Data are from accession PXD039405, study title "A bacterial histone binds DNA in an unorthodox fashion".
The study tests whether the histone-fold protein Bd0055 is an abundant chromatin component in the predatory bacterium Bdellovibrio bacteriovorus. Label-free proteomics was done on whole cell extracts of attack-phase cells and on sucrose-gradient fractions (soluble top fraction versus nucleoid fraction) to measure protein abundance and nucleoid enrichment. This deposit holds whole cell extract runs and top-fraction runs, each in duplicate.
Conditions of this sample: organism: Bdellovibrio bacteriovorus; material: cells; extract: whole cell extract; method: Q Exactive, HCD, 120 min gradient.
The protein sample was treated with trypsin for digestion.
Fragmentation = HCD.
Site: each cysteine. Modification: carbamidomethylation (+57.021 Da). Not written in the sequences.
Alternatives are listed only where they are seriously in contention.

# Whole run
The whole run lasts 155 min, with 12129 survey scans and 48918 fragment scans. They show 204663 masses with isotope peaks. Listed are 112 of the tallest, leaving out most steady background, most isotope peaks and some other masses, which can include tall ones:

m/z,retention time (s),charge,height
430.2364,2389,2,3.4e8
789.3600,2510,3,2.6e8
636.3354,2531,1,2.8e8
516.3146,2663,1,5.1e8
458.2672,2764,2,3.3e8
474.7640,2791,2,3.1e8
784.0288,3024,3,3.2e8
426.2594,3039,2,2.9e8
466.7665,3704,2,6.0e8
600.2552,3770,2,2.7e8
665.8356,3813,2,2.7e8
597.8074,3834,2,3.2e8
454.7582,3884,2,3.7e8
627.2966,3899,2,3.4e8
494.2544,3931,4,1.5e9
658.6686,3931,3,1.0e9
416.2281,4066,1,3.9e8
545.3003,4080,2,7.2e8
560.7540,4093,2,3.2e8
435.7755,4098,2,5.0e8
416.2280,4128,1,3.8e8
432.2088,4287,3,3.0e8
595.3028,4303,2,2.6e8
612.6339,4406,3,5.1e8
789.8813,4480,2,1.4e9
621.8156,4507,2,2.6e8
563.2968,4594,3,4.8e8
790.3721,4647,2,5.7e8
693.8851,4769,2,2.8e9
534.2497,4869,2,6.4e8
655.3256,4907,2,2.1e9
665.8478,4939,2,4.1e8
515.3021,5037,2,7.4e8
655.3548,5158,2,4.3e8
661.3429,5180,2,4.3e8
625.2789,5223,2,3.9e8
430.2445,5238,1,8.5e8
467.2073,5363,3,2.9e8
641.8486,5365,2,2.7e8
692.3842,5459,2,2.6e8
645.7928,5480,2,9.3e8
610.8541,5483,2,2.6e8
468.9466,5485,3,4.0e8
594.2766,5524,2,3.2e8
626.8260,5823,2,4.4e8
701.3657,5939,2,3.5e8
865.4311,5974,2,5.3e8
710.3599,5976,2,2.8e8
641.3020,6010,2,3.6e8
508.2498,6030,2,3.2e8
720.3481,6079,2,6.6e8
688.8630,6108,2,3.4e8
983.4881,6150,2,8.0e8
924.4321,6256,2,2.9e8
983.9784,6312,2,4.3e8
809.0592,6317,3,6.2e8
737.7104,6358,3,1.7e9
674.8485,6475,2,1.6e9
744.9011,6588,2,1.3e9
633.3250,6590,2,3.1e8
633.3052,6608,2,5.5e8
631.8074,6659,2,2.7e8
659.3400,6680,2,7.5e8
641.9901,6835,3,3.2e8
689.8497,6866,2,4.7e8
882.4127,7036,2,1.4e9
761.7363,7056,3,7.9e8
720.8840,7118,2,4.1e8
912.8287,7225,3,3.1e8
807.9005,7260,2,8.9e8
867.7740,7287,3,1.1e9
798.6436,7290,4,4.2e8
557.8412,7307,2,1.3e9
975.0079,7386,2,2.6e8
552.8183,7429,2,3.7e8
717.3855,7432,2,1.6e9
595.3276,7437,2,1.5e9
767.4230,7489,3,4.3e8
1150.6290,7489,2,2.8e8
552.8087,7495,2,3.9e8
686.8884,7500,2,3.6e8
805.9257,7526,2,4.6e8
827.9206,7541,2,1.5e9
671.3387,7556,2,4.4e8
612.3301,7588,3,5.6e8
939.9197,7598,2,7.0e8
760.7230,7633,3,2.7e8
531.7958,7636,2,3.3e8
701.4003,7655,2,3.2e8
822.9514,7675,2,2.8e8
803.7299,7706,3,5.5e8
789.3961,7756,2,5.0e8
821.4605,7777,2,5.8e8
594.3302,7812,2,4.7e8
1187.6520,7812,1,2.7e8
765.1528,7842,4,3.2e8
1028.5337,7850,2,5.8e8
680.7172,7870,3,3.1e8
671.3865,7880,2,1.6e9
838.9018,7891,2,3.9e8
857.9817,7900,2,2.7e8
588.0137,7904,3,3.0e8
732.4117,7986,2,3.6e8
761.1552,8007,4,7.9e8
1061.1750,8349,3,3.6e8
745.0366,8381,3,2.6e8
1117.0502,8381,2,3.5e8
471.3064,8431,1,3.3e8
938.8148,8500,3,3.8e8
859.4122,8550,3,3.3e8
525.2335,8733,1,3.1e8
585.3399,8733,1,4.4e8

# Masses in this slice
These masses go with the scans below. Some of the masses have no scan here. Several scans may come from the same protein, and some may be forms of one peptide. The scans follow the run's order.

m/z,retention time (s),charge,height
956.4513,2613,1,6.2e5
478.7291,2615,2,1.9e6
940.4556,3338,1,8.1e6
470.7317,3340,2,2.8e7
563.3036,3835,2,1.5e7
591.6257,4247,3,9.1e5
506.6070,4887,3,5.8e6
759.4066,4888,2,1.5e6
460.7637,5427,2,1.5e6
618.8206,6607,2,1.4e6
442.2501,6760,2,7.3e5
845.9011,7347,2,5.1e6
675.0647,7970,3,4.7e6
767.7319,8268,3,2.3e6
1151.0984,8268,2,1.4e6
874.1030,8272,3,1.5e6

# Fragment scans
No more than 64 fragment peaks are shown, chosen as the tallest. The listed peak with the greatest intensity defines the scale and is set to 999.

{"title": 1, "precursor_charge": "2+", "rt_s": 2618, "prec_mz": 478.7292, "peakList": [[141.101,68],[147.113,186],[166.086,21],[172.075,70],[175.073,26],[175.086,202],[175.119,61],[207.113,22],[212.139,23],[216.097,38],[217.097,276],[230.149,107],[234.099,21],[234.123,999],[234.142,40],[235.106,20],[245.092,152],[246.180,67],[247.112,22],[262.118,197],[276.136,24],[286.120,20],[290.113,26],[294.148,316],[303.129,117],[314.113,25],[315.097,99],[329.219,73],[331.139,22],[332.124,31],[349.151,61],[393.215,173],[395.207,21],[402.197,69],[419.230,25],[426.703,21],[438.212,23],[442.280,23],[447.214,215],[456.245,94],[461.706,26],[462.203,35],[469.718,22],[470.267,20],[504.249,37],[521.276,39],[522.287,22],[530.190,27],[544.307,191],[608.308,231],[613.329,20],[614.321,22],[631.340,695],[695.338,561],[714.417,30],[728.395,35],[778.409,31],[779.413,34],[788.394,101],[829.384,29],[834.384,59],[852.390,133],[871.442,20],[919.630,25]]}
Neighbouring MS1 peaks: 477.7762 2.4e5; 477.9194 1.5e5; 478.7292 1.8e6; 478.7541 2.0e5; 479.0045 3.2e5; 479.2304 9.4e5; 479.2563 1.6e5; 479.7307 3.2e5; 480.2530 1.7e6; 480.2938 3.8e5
Matched peaks:
m/z 147.113: y1 +K
m/z 294.148: y2 +M[Oxidation]
m/z 393.215: y3 +V
m/z 521.276: y4 +Q
m/z 608.308: y5 +S
m/z 695.338: y6 +S
m/z 262.118: b2 +NF
m/z 349.151: b3 +S
m/z 230.149: y2-CH4SO
m/z 276.136: y2-H2O
m/z 329.219: y3-CH4SO
m/z 504.249: y4-NH3
m/z 544.307: y5-CH4SO
m/z 631.340: y6-CH4SO
m/z 778.409: y7-CH4SO
m/z 245.092: b2-NH3
m/z 331.139: b3-H2O
m/z 332.124: b3-NH3
m/z 234.123: a2
m/z 469.718: precursor-H2O²⁺
m/z 175.073: int SS
m/z 207.113: int FS-CO
m/z 216.097: int SQ
m/z 217.097: int FS-H2O
m/z 235.106: int FS
m/z 247.112: int VM[Oxidation]
m/z 303.129: int SSQ
m/z 402.197: int SSQV
m/z 462.203: int SQVM[Oxidation]
Top candidate: NFSSQVM[Oxidation]K (99%)

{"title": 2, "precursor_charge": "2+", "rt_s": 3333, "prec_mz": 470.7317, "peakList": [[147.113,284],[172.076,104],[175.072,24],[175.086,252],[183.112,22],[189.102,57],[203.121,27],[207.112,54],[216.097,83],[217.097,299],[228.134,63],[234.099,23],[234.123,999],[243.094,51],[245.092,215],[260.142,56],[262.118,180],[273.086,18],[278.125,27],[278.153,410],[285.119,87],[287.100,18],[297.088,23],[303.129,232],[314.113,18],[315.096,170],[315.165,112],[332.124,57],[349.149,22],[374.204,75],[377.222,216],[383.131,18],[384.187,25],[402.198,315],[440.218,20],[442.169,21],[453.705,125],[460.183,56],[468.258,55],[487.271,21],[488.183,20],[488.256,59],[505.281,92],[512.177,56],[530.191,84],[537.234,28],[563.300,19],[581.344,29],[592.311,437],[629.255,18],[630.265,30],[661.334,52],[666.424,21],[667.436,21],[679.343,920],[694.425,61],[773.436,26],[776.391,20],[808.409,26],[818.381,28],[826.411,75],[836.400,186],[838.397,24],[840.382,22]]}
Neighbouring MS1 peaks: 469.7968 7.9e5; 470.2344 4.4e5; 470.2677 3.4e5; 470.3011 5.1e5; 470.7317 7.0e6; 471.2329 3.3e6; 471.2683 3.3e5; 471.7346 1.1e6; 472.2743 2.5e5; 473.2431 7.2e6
Compared with scan 1, this peptide measures about 16.00 Da lighter. Recurring here: that scan's b2, b3 and y1. Shifted by that mass: scan 1's y2 to 278.153, y3 to 377.222, y4 to 505.281, y5 to 592.311, y6 to 679.343.
Matched peaks:
m/z 147.113: y1 +K
m/z 278.153: y2 +M
m/z 377.222: y3 +V
m/z 505.281: y4 +Q
m/z 592.311: y5 +S
m/z 679.343: y6 +S
m/z 826.411: y7 +F
m/z 262.118: b2 +NF
m/z 349.149: b3 +S
m/z 260.142: y2-H2O
m/z 487.271: y4-H2O
m/z 488.256: y4-NH3
m/z 661.334: y6-H2O
m/z 808.409: y7-H2O
m/z 245.092: b2-NH3
m/z 332.124: b3-NH3
m/z 234.123: a2
m/z 175.072: int SS
m/z 216.097: int SQ
m/z 228.134: int QV
m/z 285.119: int SSQ-H2O
m/z 303.129: int SSQ
m/z 315.165: int SQV
m/z 402.198: int SSQV
Top candidate: NFSSQVMK (99%)

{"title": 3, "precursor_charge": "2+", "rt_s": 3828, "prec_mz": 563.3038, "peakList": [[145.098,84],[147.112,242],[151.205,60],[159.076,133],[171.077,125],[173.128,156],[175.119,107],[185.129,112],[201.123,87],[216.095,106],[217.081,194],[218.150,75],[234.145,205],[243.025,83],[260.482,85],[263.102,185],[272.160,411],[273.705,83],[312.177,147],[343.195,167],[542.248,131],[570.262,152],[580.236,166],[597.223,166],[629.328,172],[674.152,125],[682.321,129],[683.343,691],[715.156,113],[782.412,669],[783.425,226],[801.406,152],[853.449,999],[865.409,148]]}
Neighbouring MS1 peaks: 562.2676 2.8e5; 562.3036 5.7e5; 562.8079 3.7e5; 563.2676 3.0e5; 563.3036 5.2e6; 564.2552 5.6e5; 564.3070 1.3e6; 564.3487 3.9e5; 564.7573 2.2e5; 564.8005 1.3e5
Matched peaks:
m/z 175.119: y1 +R
m/z 312.177: y2 +H
m/z 570.262: y4 +EE
m/z 683.343: y5 +L
m/z 782.412: y6 +V
m/z 853.449: y7 +A
m/z 159.076: b2 +SA
m/z 272.160: b3 +I
m/z 343.195: b4 +A
m/z 185.129: int AI
Top candidate: SAIAVLEEHR with an M+1 precursor (90%)

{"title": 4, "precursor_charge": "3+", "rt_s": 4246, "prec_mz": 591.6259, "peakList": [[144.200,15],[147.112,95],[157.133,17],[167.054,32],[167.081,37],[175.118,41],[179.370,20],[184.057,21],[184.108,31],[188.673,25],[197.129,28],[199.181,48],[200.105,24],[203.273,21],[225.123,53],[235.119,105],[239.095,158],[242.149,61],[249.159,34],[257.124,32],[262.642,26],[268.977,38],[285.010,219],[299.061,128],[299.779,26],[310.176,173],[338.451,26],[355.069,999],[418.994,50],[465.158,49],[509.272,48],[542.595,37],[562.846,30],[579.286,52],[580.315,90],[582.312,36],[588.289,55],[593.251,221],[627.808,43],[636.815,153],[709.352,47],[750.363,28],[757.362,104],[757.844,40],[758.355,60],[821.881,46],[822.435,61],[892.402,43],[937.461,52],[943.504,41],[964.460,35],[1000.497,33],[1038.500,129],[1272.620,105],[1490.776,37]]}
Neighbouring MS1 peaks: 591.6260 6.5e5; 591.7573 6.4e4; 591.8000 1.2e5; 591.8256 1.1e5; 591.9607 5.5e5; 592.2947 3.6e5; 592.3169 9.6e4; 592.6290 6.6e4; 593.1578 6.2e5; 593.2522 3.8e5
Matched peaks:
m/z 147.112: y1 +K
m/z 310.176: y2 +Y
m/z 509.272: y4 +AQ
m/z 580.315: y5 +A
m/z 709.352: y6 +E
m/z 822.435: y7 +L
m/z 937.461: y8 +D
m/z 1038.500: y9 +T
m/z 588.289: y10²⁺ +H
m/z 1272.620: y11 +P
m/z 636.815: y11²⁺
m/z 242.149: b2 +LQ
m/z 579.286: y10-H2O²⁺
m/z 627.808: y11-H2O²⁺
m/z 757.362: y13-H2O²⁺
m/z 757.844: y13-NH3²⁺
m/z 821.881: y14-NH3²⁺
m/z 225.123: b2-NH3
Top candidate: LQQMPHTDLEAAQYK (99%)

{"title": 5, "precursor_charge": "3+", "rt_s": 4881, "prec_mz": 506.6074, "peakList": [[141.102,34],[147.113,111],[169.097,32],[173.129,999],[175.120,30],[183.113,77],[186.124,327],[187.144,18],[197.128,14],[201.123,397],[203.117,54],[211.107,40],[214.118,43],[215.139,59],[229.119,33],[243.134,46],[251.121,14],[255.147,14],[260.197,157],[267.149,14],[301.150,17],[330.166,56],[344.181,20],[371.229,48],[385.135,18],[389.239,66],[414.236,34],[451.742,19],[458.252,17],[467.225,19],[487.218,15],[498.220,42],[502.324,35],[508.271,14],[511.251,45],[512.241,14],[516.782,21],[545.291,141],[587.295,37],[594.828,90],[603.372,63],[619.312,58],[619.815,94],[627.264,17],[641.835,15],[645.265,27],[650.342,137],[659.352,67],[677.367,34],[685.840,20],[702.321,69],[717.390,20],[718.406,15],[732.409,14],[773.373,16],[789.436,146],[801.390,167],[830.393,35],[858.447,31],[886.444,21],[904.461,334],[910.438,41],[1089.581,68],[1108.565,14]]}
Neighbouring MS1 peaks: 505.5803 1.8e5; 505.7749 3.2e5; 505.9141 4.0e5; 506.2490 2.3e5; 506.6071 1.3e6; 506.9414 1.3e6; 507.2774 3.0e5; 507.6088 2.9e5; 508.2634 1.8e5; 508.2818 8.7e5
Matched peaks:
m/z 147.113: y1 +K
m/z 260.197: y2 +L
m/z 389.239: y3 +E
m/z 502.324: y4 +L
m/z 603.372: y5 +T
m/z 732.409: y6 +E
m/z 789.436: y7 +G
m/z 904.461: y8 +N[Deamidated]
m/z 516.782: y9²⁺ +K
m/z 1089.581: y10 +G
m/z 545.291: y10²⁺
m/z 594.828: y11²⁺ +V
m/z 659.352: y12²⁺ +E
m/z 201.123: b2 +SL
m/z 330.166: b3 +E
m/z 371.229: y3-H2O
m/z 886.444: y8-H2O
m/z 508.271: y9-NH3²⁺
m/z 650.342: y12-H2O²⁺
m/z 183.113: b2-H2O
m/z 173.129: a2
m/z 186.124: int GK
m/z 187.144: int TL-CO
m/z 197.128: int TL-H2O
m/z 211.107: int EV-H2O
m/z 215.139: int TL
m/z 229.119: int EV
m/z 243.134: int LE
m/z 301.150: int GKN[Deamidated]
m/z 344.181: int ETL
m/z 414.236: int EVGK
Top candidate: SLEVGKN[Deamidated]GETLELK (99%)

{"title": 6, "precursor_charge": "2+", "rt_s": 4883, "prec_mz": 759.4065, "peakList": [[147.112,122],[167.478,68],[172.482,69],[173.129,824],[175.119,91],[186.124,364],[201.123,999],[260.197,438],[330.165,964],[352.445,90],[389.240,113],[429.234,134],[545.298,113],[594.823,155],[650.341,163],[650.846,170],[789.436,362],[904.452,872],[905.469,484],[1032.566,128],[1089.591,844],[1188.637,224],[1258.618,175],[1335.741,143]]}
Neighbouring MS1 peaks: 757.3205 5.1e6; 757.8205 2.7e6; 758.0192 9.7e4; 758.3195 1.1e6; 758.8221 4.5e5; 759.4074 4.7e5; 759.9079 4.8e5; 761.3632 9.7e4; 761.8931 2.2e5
Same neutral mass as scan 5, in a different charge state and at about the same time. Shared peaks include that scan's y1, y2, y3, y7, y8, y10, y10²⁺ and y11²⁺.
Matched peaks:
m/z 147.112: y1 +K
m/z 260.197: y2 +L
m/z 389.240: y3 +E
m/z 789.436: y7
m/z 904.452: y8 +N[Deamidated]
m/z 1032.566: y9 +K
m/z 1089.591: y10 +G
m/z 545.298: y10²⁺
m/z 1188.637: y11 +V
m/z 594.823: y11²⁺
m/z 201.123: b2 +SL
m/z 330.165: b3 +E
m/z 429.234: b4 +V
m/z 1258.618: b12
m/z 650.341: y12-H2O²⁺
m/z 650.846: y12-NH3²⁺
m/z 173.129: a2
m/z 186.124: int GK
Top candidate: SLEVGKN[Deamidated]GETLELK (99%)

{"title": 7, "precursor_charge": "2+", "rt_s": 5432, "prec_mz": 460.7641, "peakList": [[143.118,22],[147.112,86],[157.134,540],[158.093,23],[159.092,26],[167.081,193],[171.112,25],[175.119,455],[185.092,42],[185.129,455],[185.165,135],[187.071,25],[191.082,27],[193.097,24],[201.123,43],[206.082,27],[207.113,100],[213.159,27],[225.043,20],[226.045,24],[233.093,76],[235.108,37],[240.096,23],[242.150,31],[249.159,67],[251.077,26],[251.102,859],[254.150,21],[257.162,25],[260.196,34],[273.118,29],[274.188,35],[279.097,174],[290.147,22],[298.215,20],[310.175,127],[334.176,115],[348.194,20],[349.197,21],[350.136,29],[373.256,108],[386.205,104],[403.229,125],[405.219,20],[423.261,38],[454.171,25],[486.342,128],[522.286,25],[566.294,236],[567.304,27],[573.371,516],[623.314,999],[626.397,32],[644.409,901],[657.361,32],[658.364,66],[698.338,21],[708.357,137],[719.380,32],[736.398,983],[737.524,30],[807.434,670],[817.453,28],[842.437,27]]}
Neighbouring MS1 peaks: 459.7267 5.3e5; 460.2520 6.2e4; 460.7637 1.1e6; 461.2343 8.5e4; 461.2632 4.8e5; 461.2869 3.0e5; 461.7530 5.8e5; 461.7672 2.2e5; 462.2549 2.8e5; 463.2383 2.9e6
Matched peaks:
m/z 175.119: y1 +R
m/z 290.147: y2 +D
m/z 403.229: y3 +L
m/z 566.294: y4 +Y
m/z 623.314: y5 +G
m/z 736.398: y6 +L
m/z 807.434: y7 +A
m/z 185.129: b2 +IA
m/z 298.215: b3 +L
m/z 158.093: y1-NH3
m/z 273.118: y2-NH3
m/z 386.205: y3-NH3
m/z 719.380: y6-NH3
m/z 157.134: a2
m/z 143.118: int LG-CO
m/z 171.112: int LG
m/z 242.150: int ALG
m/z 334.176: int LGY
Top candidate: IALGYLDR (99%)

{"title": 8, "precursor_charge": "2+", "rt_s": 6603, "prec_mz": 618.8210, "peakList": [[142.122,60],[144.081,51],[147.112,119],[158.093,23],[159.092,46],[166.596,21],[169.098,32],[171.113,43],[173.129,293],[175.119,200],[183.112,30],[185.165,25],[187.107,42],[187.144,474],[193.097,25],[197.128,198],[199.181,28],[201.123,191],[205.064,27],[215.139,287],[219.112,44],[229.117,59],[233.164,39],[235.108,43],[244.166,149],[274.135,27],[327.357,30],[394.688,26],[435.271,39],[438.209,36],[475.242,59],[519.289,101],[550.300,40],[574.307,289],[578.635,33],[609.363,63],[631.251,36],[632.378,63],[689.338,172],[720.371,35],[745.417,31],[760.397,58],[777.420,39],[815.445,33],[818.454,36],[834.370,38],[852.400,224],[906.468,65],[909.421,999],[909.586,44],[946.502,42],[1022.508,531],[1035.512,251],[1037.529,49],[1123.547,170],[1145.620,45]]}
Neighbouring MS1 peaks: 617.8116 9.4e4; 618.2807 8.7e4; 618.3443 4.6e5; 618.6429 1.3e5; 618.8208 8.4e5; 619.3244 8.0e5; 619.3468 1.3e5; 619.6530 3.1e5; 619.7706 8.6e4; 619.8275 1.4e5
Matched peaks:
m/z 175.119: y1 +R
m/z 475.242: y3 +NW
m/z 574.307: y4 +V
m/z 689.338: y5 +D
m/z 852.400: y6 +Y
m/z 909.421: y7 +G
m/z 1022.508: y8 +I
m/z 1123.547: y9 +T
m/z 215.139: b2 +IT
m/z 158.093: y1-NH3
m/z 197.128: b2-H2O
m/z 187.144: a2
m/z 171.113: int IG
m/z 159.092: imm(W)
Top candidate: ITIGYDVNWR (99%)

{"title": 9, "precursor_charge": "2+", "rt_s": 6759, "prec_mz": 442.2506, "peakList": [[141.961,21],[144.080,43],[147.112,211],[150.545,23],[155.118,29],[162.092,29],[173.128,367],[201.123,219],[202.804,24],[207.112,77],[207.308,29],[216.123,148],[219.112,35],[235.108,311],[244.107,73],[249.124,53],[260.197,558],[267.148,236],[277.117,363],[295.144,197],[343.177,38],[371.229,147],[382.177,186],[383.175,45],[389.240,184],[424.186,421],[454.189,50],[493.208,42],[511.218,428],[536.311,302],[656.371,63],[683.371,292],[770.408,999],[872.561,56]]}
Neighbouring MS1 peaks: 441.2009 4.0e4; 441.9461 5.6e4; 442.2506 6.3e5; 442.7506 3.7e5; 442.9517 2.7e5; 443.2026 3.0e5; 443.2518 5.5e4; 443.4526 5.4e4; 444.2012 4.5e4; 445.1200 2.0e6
Matched peaks:
m/z 147.112: y1 +K
m/z 260.197: y2 +I
m/z 389.240: y3 +E
m/z 536.311: y4 +F
m/z 683.371: y5 +F
m/z 770.408: y6 +S
m/z 201.123: b2 +IS
m/z 371.229: y3-H2O
m/z 173.128: a2
m/z 207.112: int SF-CO
m/z 235.108: int SF
m/z 249.124: int FE-CO
m/z 267.148: int FF-CO
m/z 277.117: int FE
m/z 295.144: int FF
m/z 382.177: int SFF
m/z 424.186: int FFE
m/z 511.218: int SFFE
Top candidate: ISFFEIK (99%)

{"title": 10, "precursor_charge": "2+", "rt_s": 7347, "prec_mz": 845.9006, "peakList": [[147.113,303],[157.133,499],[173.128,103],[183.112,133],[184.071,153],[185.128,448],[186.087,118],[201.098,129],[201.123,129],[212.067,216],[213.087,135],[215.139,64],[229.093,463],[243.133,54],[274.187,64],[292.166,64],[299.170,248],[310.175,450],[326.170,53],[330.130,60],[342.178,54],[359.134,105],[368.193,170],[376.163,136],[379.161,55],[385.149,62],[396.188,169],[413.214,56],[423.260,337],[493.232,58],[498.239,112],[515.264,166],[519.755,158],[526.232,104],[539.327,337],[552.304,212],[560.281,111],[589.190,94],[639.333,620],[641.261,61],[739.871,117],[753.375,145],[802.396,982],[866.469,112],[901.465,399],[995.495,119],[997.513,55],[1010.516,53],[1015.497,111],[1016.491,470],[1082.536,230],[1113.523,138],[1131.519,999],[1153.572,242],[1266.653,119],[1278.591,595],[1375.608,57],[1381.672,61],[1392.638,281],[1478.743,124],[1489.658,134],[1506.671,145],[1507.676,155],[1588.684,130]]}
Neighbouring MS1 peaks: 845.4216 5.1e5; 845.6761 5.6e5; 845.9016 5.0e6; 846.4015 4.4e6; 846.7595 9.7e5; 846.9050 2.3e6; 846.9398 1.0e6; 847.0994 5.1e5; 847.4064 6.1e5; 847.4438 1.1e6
Matched peaks:
m/z 147.113: y1 +K
m/z 310.175: y2 +Y
m/z 423.260: y3 +L
m/z 552.304: y4 +E
m/z 639.333: y5 +S
m/z 802.396: y6 +Y
m/z 901.465: y7 +V
m/z 1016.491: y8 +D
m/z 1131.519: y9 +D
m/z 1278.591: y10 +F
m/z 1392.638: y11 +N
m/z 1506.671: y12 +N
m/z 185.128: b2 +LA
m/z 299.170: b3 +N
m/z 413.214: b4 +N
m/z 560.281: b5 +F
m/z 292.166: y2-H2O
m/z 1375.608: y11-NH3
m/z 1489.658: y12-NH3
m/z 396.188: b4-NH3
m/z 157.133: a2
m/z 186.087: int AN
m/z 201.098: int NN-CO
m/z 215.139: int EL-CO
m/z 229.093: int NN
m/z 243.133: int EL
m/z 330.130: int DDV
m/z 376.163: int NNF
m/z 493.232: int YSEL
m/z 1507.676: y12 13C
Top candidate: LANNFDDVYSELYK (99%)

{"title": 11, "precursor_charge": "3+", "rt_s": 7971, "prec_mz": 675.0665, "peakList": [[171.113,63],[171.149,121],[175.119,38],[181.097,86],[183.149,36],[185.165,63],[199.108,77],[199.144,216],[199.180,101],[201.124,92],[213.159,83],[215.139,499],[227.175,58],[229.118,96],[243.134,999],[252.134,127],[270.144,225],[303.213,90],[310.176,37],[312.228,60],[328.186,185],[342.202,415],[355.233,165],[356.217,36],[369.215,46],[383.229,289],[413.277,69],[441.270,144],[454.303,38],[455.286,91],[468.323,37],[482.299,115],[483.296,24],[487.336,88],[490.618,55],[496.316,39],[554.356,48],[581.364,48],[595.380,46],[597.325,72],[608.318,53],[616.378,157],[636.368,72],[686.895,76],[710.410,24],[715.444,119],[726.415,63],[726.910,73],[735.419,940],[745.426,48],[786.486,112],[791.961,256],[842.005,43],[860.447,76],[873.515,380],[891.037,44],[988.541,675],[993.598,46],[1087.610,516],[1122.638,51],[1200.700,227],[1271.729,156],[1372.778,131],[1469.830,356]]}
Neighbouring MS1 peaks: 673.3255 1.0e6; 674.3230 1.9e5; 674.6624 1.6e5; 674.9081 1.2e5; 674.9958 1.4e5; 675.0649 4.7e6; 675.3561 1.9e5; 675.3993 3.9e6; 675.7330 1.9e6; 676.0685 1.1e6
Matched peaks:
m/z 303.213: y2 +RK
m/z 487.336: y4 +AI
m/z 616.378: y5 +E
m/z 715.444: y6 +V
m/z 786.486: y7 +A
m/z 873.515: y8 +S
m/z 988.541: y9 +D
m/z 1087.610: y10 +V
m/z 1200.700: y11 +L
m/z 1271.729: y12 +A
m/z 636.368: y12²⁺
m/z 1372.778: y13 +T
m/z 686.895: y13²⁺
m/z 1469.830: y14 +P
m/z 735.419: y14²⁺
m/z 791.961: y15²⁺ +L
m/z 891.037: y17²⁺ +VV
m/z 243.134: b2 +IE
m/z 342.202: b3 +V
m/z 441.270: b4 +V
m/z 554.356: b5 +L
m/z 726.415: y14-H2O²⁺
m/z 726.910: y14-NH3²⁺
m/z 215.139: a2
m/z 413.277: a4
m/z 171.113: int AV
m/z 171.149: int VV-CO
m/z 181.097: int PT-H2O
m/z 185.165: int VL-CO
m/z 199.108: int PT
m/z 199.144: int VV
m/z 201.124: int EV-CO
m/z 213.159: int VL
m/z 229.118: int EV
m/z 252.134: int PTA-H2O
m/z 270.144: int PTA
m/z 310.176: int EVV-H2O
m/z 312.228: int VVL
m/z 328.186: int EVV
m/z 383.229: int LPTA
m/z 482.299: int PTALV
m/z 597.325: int PTALVD
Top candidate: IEVVLPTALVDSAVEAIRK (99%)

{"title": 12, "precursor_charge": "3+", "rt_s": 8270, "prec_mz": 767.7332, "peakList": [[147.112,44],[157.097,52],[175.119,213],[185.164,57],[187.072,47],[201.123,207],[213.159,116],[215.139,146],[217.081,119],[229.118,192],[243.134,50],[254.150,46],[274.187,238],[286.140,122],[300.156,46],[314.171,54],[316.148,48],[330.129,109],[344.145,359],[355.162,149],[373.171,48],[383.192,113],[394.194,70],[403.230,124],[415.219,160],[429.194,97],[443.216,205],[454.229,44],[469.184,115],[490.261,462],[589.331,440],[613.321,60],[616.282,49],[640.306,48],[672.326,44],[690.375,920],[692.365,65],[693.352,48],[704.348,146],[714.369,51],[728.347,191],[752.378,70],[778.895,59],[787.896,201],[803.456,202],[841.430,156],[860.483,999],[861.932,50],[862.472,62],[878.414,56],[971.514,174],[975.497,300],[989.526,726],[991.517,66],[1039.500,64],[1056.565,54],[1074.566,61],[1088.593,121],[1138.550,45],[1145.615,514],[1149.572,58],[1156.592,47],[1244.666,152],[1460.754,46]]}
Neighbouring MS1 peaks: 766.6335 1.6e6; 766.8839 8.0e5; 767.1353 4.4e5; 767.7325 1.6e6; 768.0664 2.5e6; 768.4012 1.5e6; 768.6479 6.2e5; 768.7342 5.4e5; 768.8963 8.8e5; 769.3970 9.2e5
Matched peaks:
m/z 175.119: y1 +R
m/z 274.187: y2 +V
m/z 403.230: y3 +E
m/z 490.261: y4 +S
m/z 589.331: y5 +V
m/z 690.375: y6 +T
m/z 803.456: y7 +I
m/z 860.483: y8 +G
m/z 989.526: y9 +E
m/z 1088.593: y10 +V
m/z 1145.615: y11 +G
m/z 1460.754: y14 +SEV
m/z 229.118: b2 +LD
m/z 344.145: b3 +D
m/z 443.216: b4 +V
m/z 728.347: b7 +VDA
m/z 841.430: b8 +L
m/z 971.514: y9-H2O
m/z 1039.500: b10-H2O
m/z 201.123: a2
m/z 316.148: a3
m/z 415.219: a4
m/z 157.097: int VG
m/z 187.072: int DA
m/z 215.139: int IT
m/z 217.081: int SE
m/z 286.140: int VDA
m/z 300.156: int DAL
m/z 314.171: int DVV
m/z 330.129: int DDV
m/z 373.171: int SEVG
m/z 429.194: int DDVV
Top candidate: LDDVVDALSEVGVEGITVSEVR (99%)

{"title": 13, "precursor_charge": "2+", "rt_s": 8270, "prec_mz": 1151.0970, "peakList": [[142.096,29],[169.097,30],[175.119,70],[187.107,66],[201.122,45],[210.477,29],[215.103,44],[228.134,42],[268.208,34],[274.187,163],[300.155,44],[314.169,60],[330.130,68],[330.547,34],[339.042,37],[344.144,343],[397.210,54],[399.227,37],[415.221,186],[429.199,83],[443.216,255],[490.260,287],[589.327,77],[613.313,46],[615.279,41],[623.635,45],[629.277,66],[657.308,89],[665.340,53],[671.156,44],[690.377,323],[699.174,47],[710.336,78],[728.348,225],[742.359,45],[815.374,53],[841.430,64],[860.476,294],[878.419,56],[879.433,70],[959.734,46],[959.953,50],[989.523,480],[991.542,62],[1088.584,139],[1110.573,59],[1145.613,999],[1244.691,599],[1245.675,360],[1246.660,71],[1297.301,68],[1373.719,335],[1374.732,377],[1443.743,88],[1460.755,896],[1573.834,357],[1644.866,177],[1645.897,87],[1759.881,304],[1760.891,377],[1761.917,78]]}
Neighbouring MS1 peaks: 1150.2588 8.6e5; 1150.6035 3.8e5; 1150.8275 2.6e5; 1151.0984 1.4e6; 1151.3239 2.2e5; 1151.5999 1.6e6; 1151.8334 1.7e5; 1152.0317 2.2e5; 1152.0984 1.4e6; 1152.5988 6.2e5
The same neutral mass as scan 12, in a different charge state and at about the same time. Shared peaks include scan 12's y4, y5, y6, y8, y9, y10, y11 and y14.
Matched peaks:
m/z 175.119: y1 +R
m/z 274.187: y2 +V
m/z 490.260: y4 +SE
m/z 589.327: y5 +V
m/z 690.377: y6 +T
m/z 860.476: y8 +GI
m/z 989.523: y9 +E
m/z 1088.584: y10 +V
m/z 1145.613: y11 +G
m/z 1244.691: y12 +V
m/z 1373.719: y13 +E
m/z 1460.755: y14 +S
m/z 1573.834: y15 +L
m/z 1644.866: y16 +A
m/z 1759.881: y17 +D
m/z 344.144: b3 +LDD
m/z 443.216: b4 +V
m/z 657.308: b6 +VD
m/z 728.348: b7 +A
m/z 841.430: b8 +L
m/z 1443.743: y14-NH3
m/z 710.336: b7-H2O
m/z 201.122: a2
m/z 415.221: a4
m/z 169.097: int VS-H2O
m/z 187.107: int VS
m/z 215.103: int DV
m/z 300.155: int DAL
m/z 314.169: int DVV
m/z 330.130: int DDV
m/z 429.199: int DDVV
m/z 1374.732: y13 13C
m/z 1760.891: y17 13C
Top candidate: LDDVVDALSEVGVEGITVSEVR (99%)

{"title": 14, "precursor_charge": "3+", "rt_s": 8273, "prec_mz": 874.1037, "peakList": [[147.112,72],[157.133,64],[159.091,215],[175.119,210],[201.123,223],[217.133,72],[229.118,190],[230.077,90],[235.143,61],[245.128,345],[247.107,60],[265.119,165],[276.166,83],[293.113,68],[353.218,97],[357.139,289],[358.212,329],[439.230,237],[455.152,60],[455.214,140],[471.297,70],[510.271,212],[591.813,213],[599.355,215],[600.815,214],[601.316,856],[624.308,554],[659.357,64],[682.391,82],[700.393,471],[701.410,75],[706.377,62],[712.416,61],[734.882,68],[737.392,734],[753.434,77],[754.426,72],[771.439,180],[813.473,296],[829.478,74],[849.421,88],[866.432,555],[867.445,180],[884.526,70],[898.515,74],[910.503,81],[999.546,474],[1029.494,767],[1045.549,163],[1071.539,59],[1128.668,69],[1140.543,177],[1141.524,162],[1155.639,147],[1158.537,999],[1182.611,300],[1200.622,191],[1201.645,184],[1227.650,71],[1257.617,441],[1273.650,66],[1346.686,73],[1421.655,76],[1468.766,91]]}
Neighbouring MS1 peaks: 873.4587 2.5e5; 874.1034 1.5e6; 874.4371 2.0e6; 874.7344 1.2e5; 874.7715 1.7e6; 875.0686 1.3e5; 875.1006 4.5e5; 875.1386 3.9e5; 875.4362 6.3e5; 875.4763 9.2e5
Matched peaks:
m/z 175.119: y1 +R
m/z 276.166: y2 +T
m/z 439.230: y3 +Y
m/z 510.271: y4 +A
m/z 624.308: y5 +N
m/z 737.392: y6 +L
m/z 866.432: y7 +E
m/z 1029.494: y8 +Y
m/z 1158.537: y9 +E
m/z 1257.617: y10 +V
m/z 245.128: b2 +PF
m/z 358.212: b3 +I
m/z 471.297: b4 +L
m/z 599.355: b5 +Q
m/z 700.393: b6 +T
m/z 771.439: b7 +A
m/z 884.526: b8 +L
m/z 999.546: b9 +D
m/z 1200.622: b11 +NS
m/z 849.421: y7-NH3
m/z 1140.543: y9-H2O
m/z 1141.524: y9-NH3
m/z 682.391: b6-H2O
m/z 753.434: b7-H2O
m/z 1182.611: b11-H2O
m/z 217.133: a2
m/z 201.123: int LD-CO
m/z 229.118: int LD
m/z 230.077: int DN
m/z 247.107: int YT-H2O
m/z 265.119: int YT
m/z 293.113: int EY
Top candidate: PFILQTALDNSYVEYELNAYTR (99%)

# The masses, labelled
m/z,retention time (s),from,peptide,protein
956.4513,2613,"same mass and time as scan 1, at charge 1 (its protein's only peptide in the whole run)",NFSSQVM[Oxidation]K,rpsT (rests on one peptide)
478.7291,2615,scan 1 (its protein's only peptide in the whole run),NFSSQVM[Oxidation]K,rpsT (rests on one peptide)
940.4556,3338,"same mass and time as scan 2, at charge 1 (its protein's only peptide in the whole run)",NFSSQVMK,rpsT (rests on one peptide)
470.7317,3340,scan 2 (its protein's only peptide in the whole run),NFSSQVMK,rpsT (rests on one peptide)
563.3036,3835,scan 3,SAIAVLEEHR with an M+1 precursor,Outer membrane lipoprotein BamD-like domain-containing protein (Q6MRR6)
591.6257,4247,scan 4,LQQMPHTDLEAAQYK,Outer membrane lipoprotein BamD-like domain-containing protein (Q6MRR6)
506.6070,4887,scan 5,SLEVGKN[Deamidated]GETLELK,DUF2796 domain-containing protein (Q6MNX0)
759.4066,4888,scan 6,SLEVGKN[Deamidated]GETLELK,DUF2796 domain-containing protein (Q6MNX0)
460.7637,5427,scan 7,IALGYLDR,Outer membrane lipoprotein BamD-like domain-containing protein (Q6MRR6)
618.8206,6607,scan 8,ITIGYDVNWR,Putative mechano-sensitive ion channel (Q6MRD1)
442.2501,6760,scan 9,ISFFEIK,Outer membrane lipoprotein BamD-like domain-containing protein (Q6MRR6)
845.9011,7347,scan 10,LANNFDDVYSELYK,Putative mechano-sensitive ion channel (Q6MRD1)
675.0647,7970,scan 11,IEVVLPTALVDSAVEAIRK,glnB
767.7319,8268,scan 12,LDDVVDALSEVGVEGITVSEVR,glnB
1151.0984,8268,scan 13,LDDVVDALSEVGVEGITVSEVR,glnB
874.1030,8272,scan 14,PFILQTALDNSYVEYELNAYTR,Putative mechano-sensitive ion channel (Q6MRD1)

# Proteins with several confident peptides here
- Scans 3, 4, 7 and 9: 4 peptides of Outer membrane lipoprotein BamD-like domain-containing protein (Bd0006, Q6MRR6). These scans cover residues 38-45, 66-72, 122-136 and 225-234 of its 265 residues.
- Scans 8, 10 and 14: 3 peptides of Putative mechano-sensitive ion channel (Bd0157, Q6MRD1). These scans cover residues 295-304 and 326-361 of its 396 residues.
- Scans 11, 12 and 13: 2 peptides of Regulatory protein P-II for glutamine synthetase (glnB, Q6MR32). These scans cover residues 13-34 and 61-79 of its 112 residues.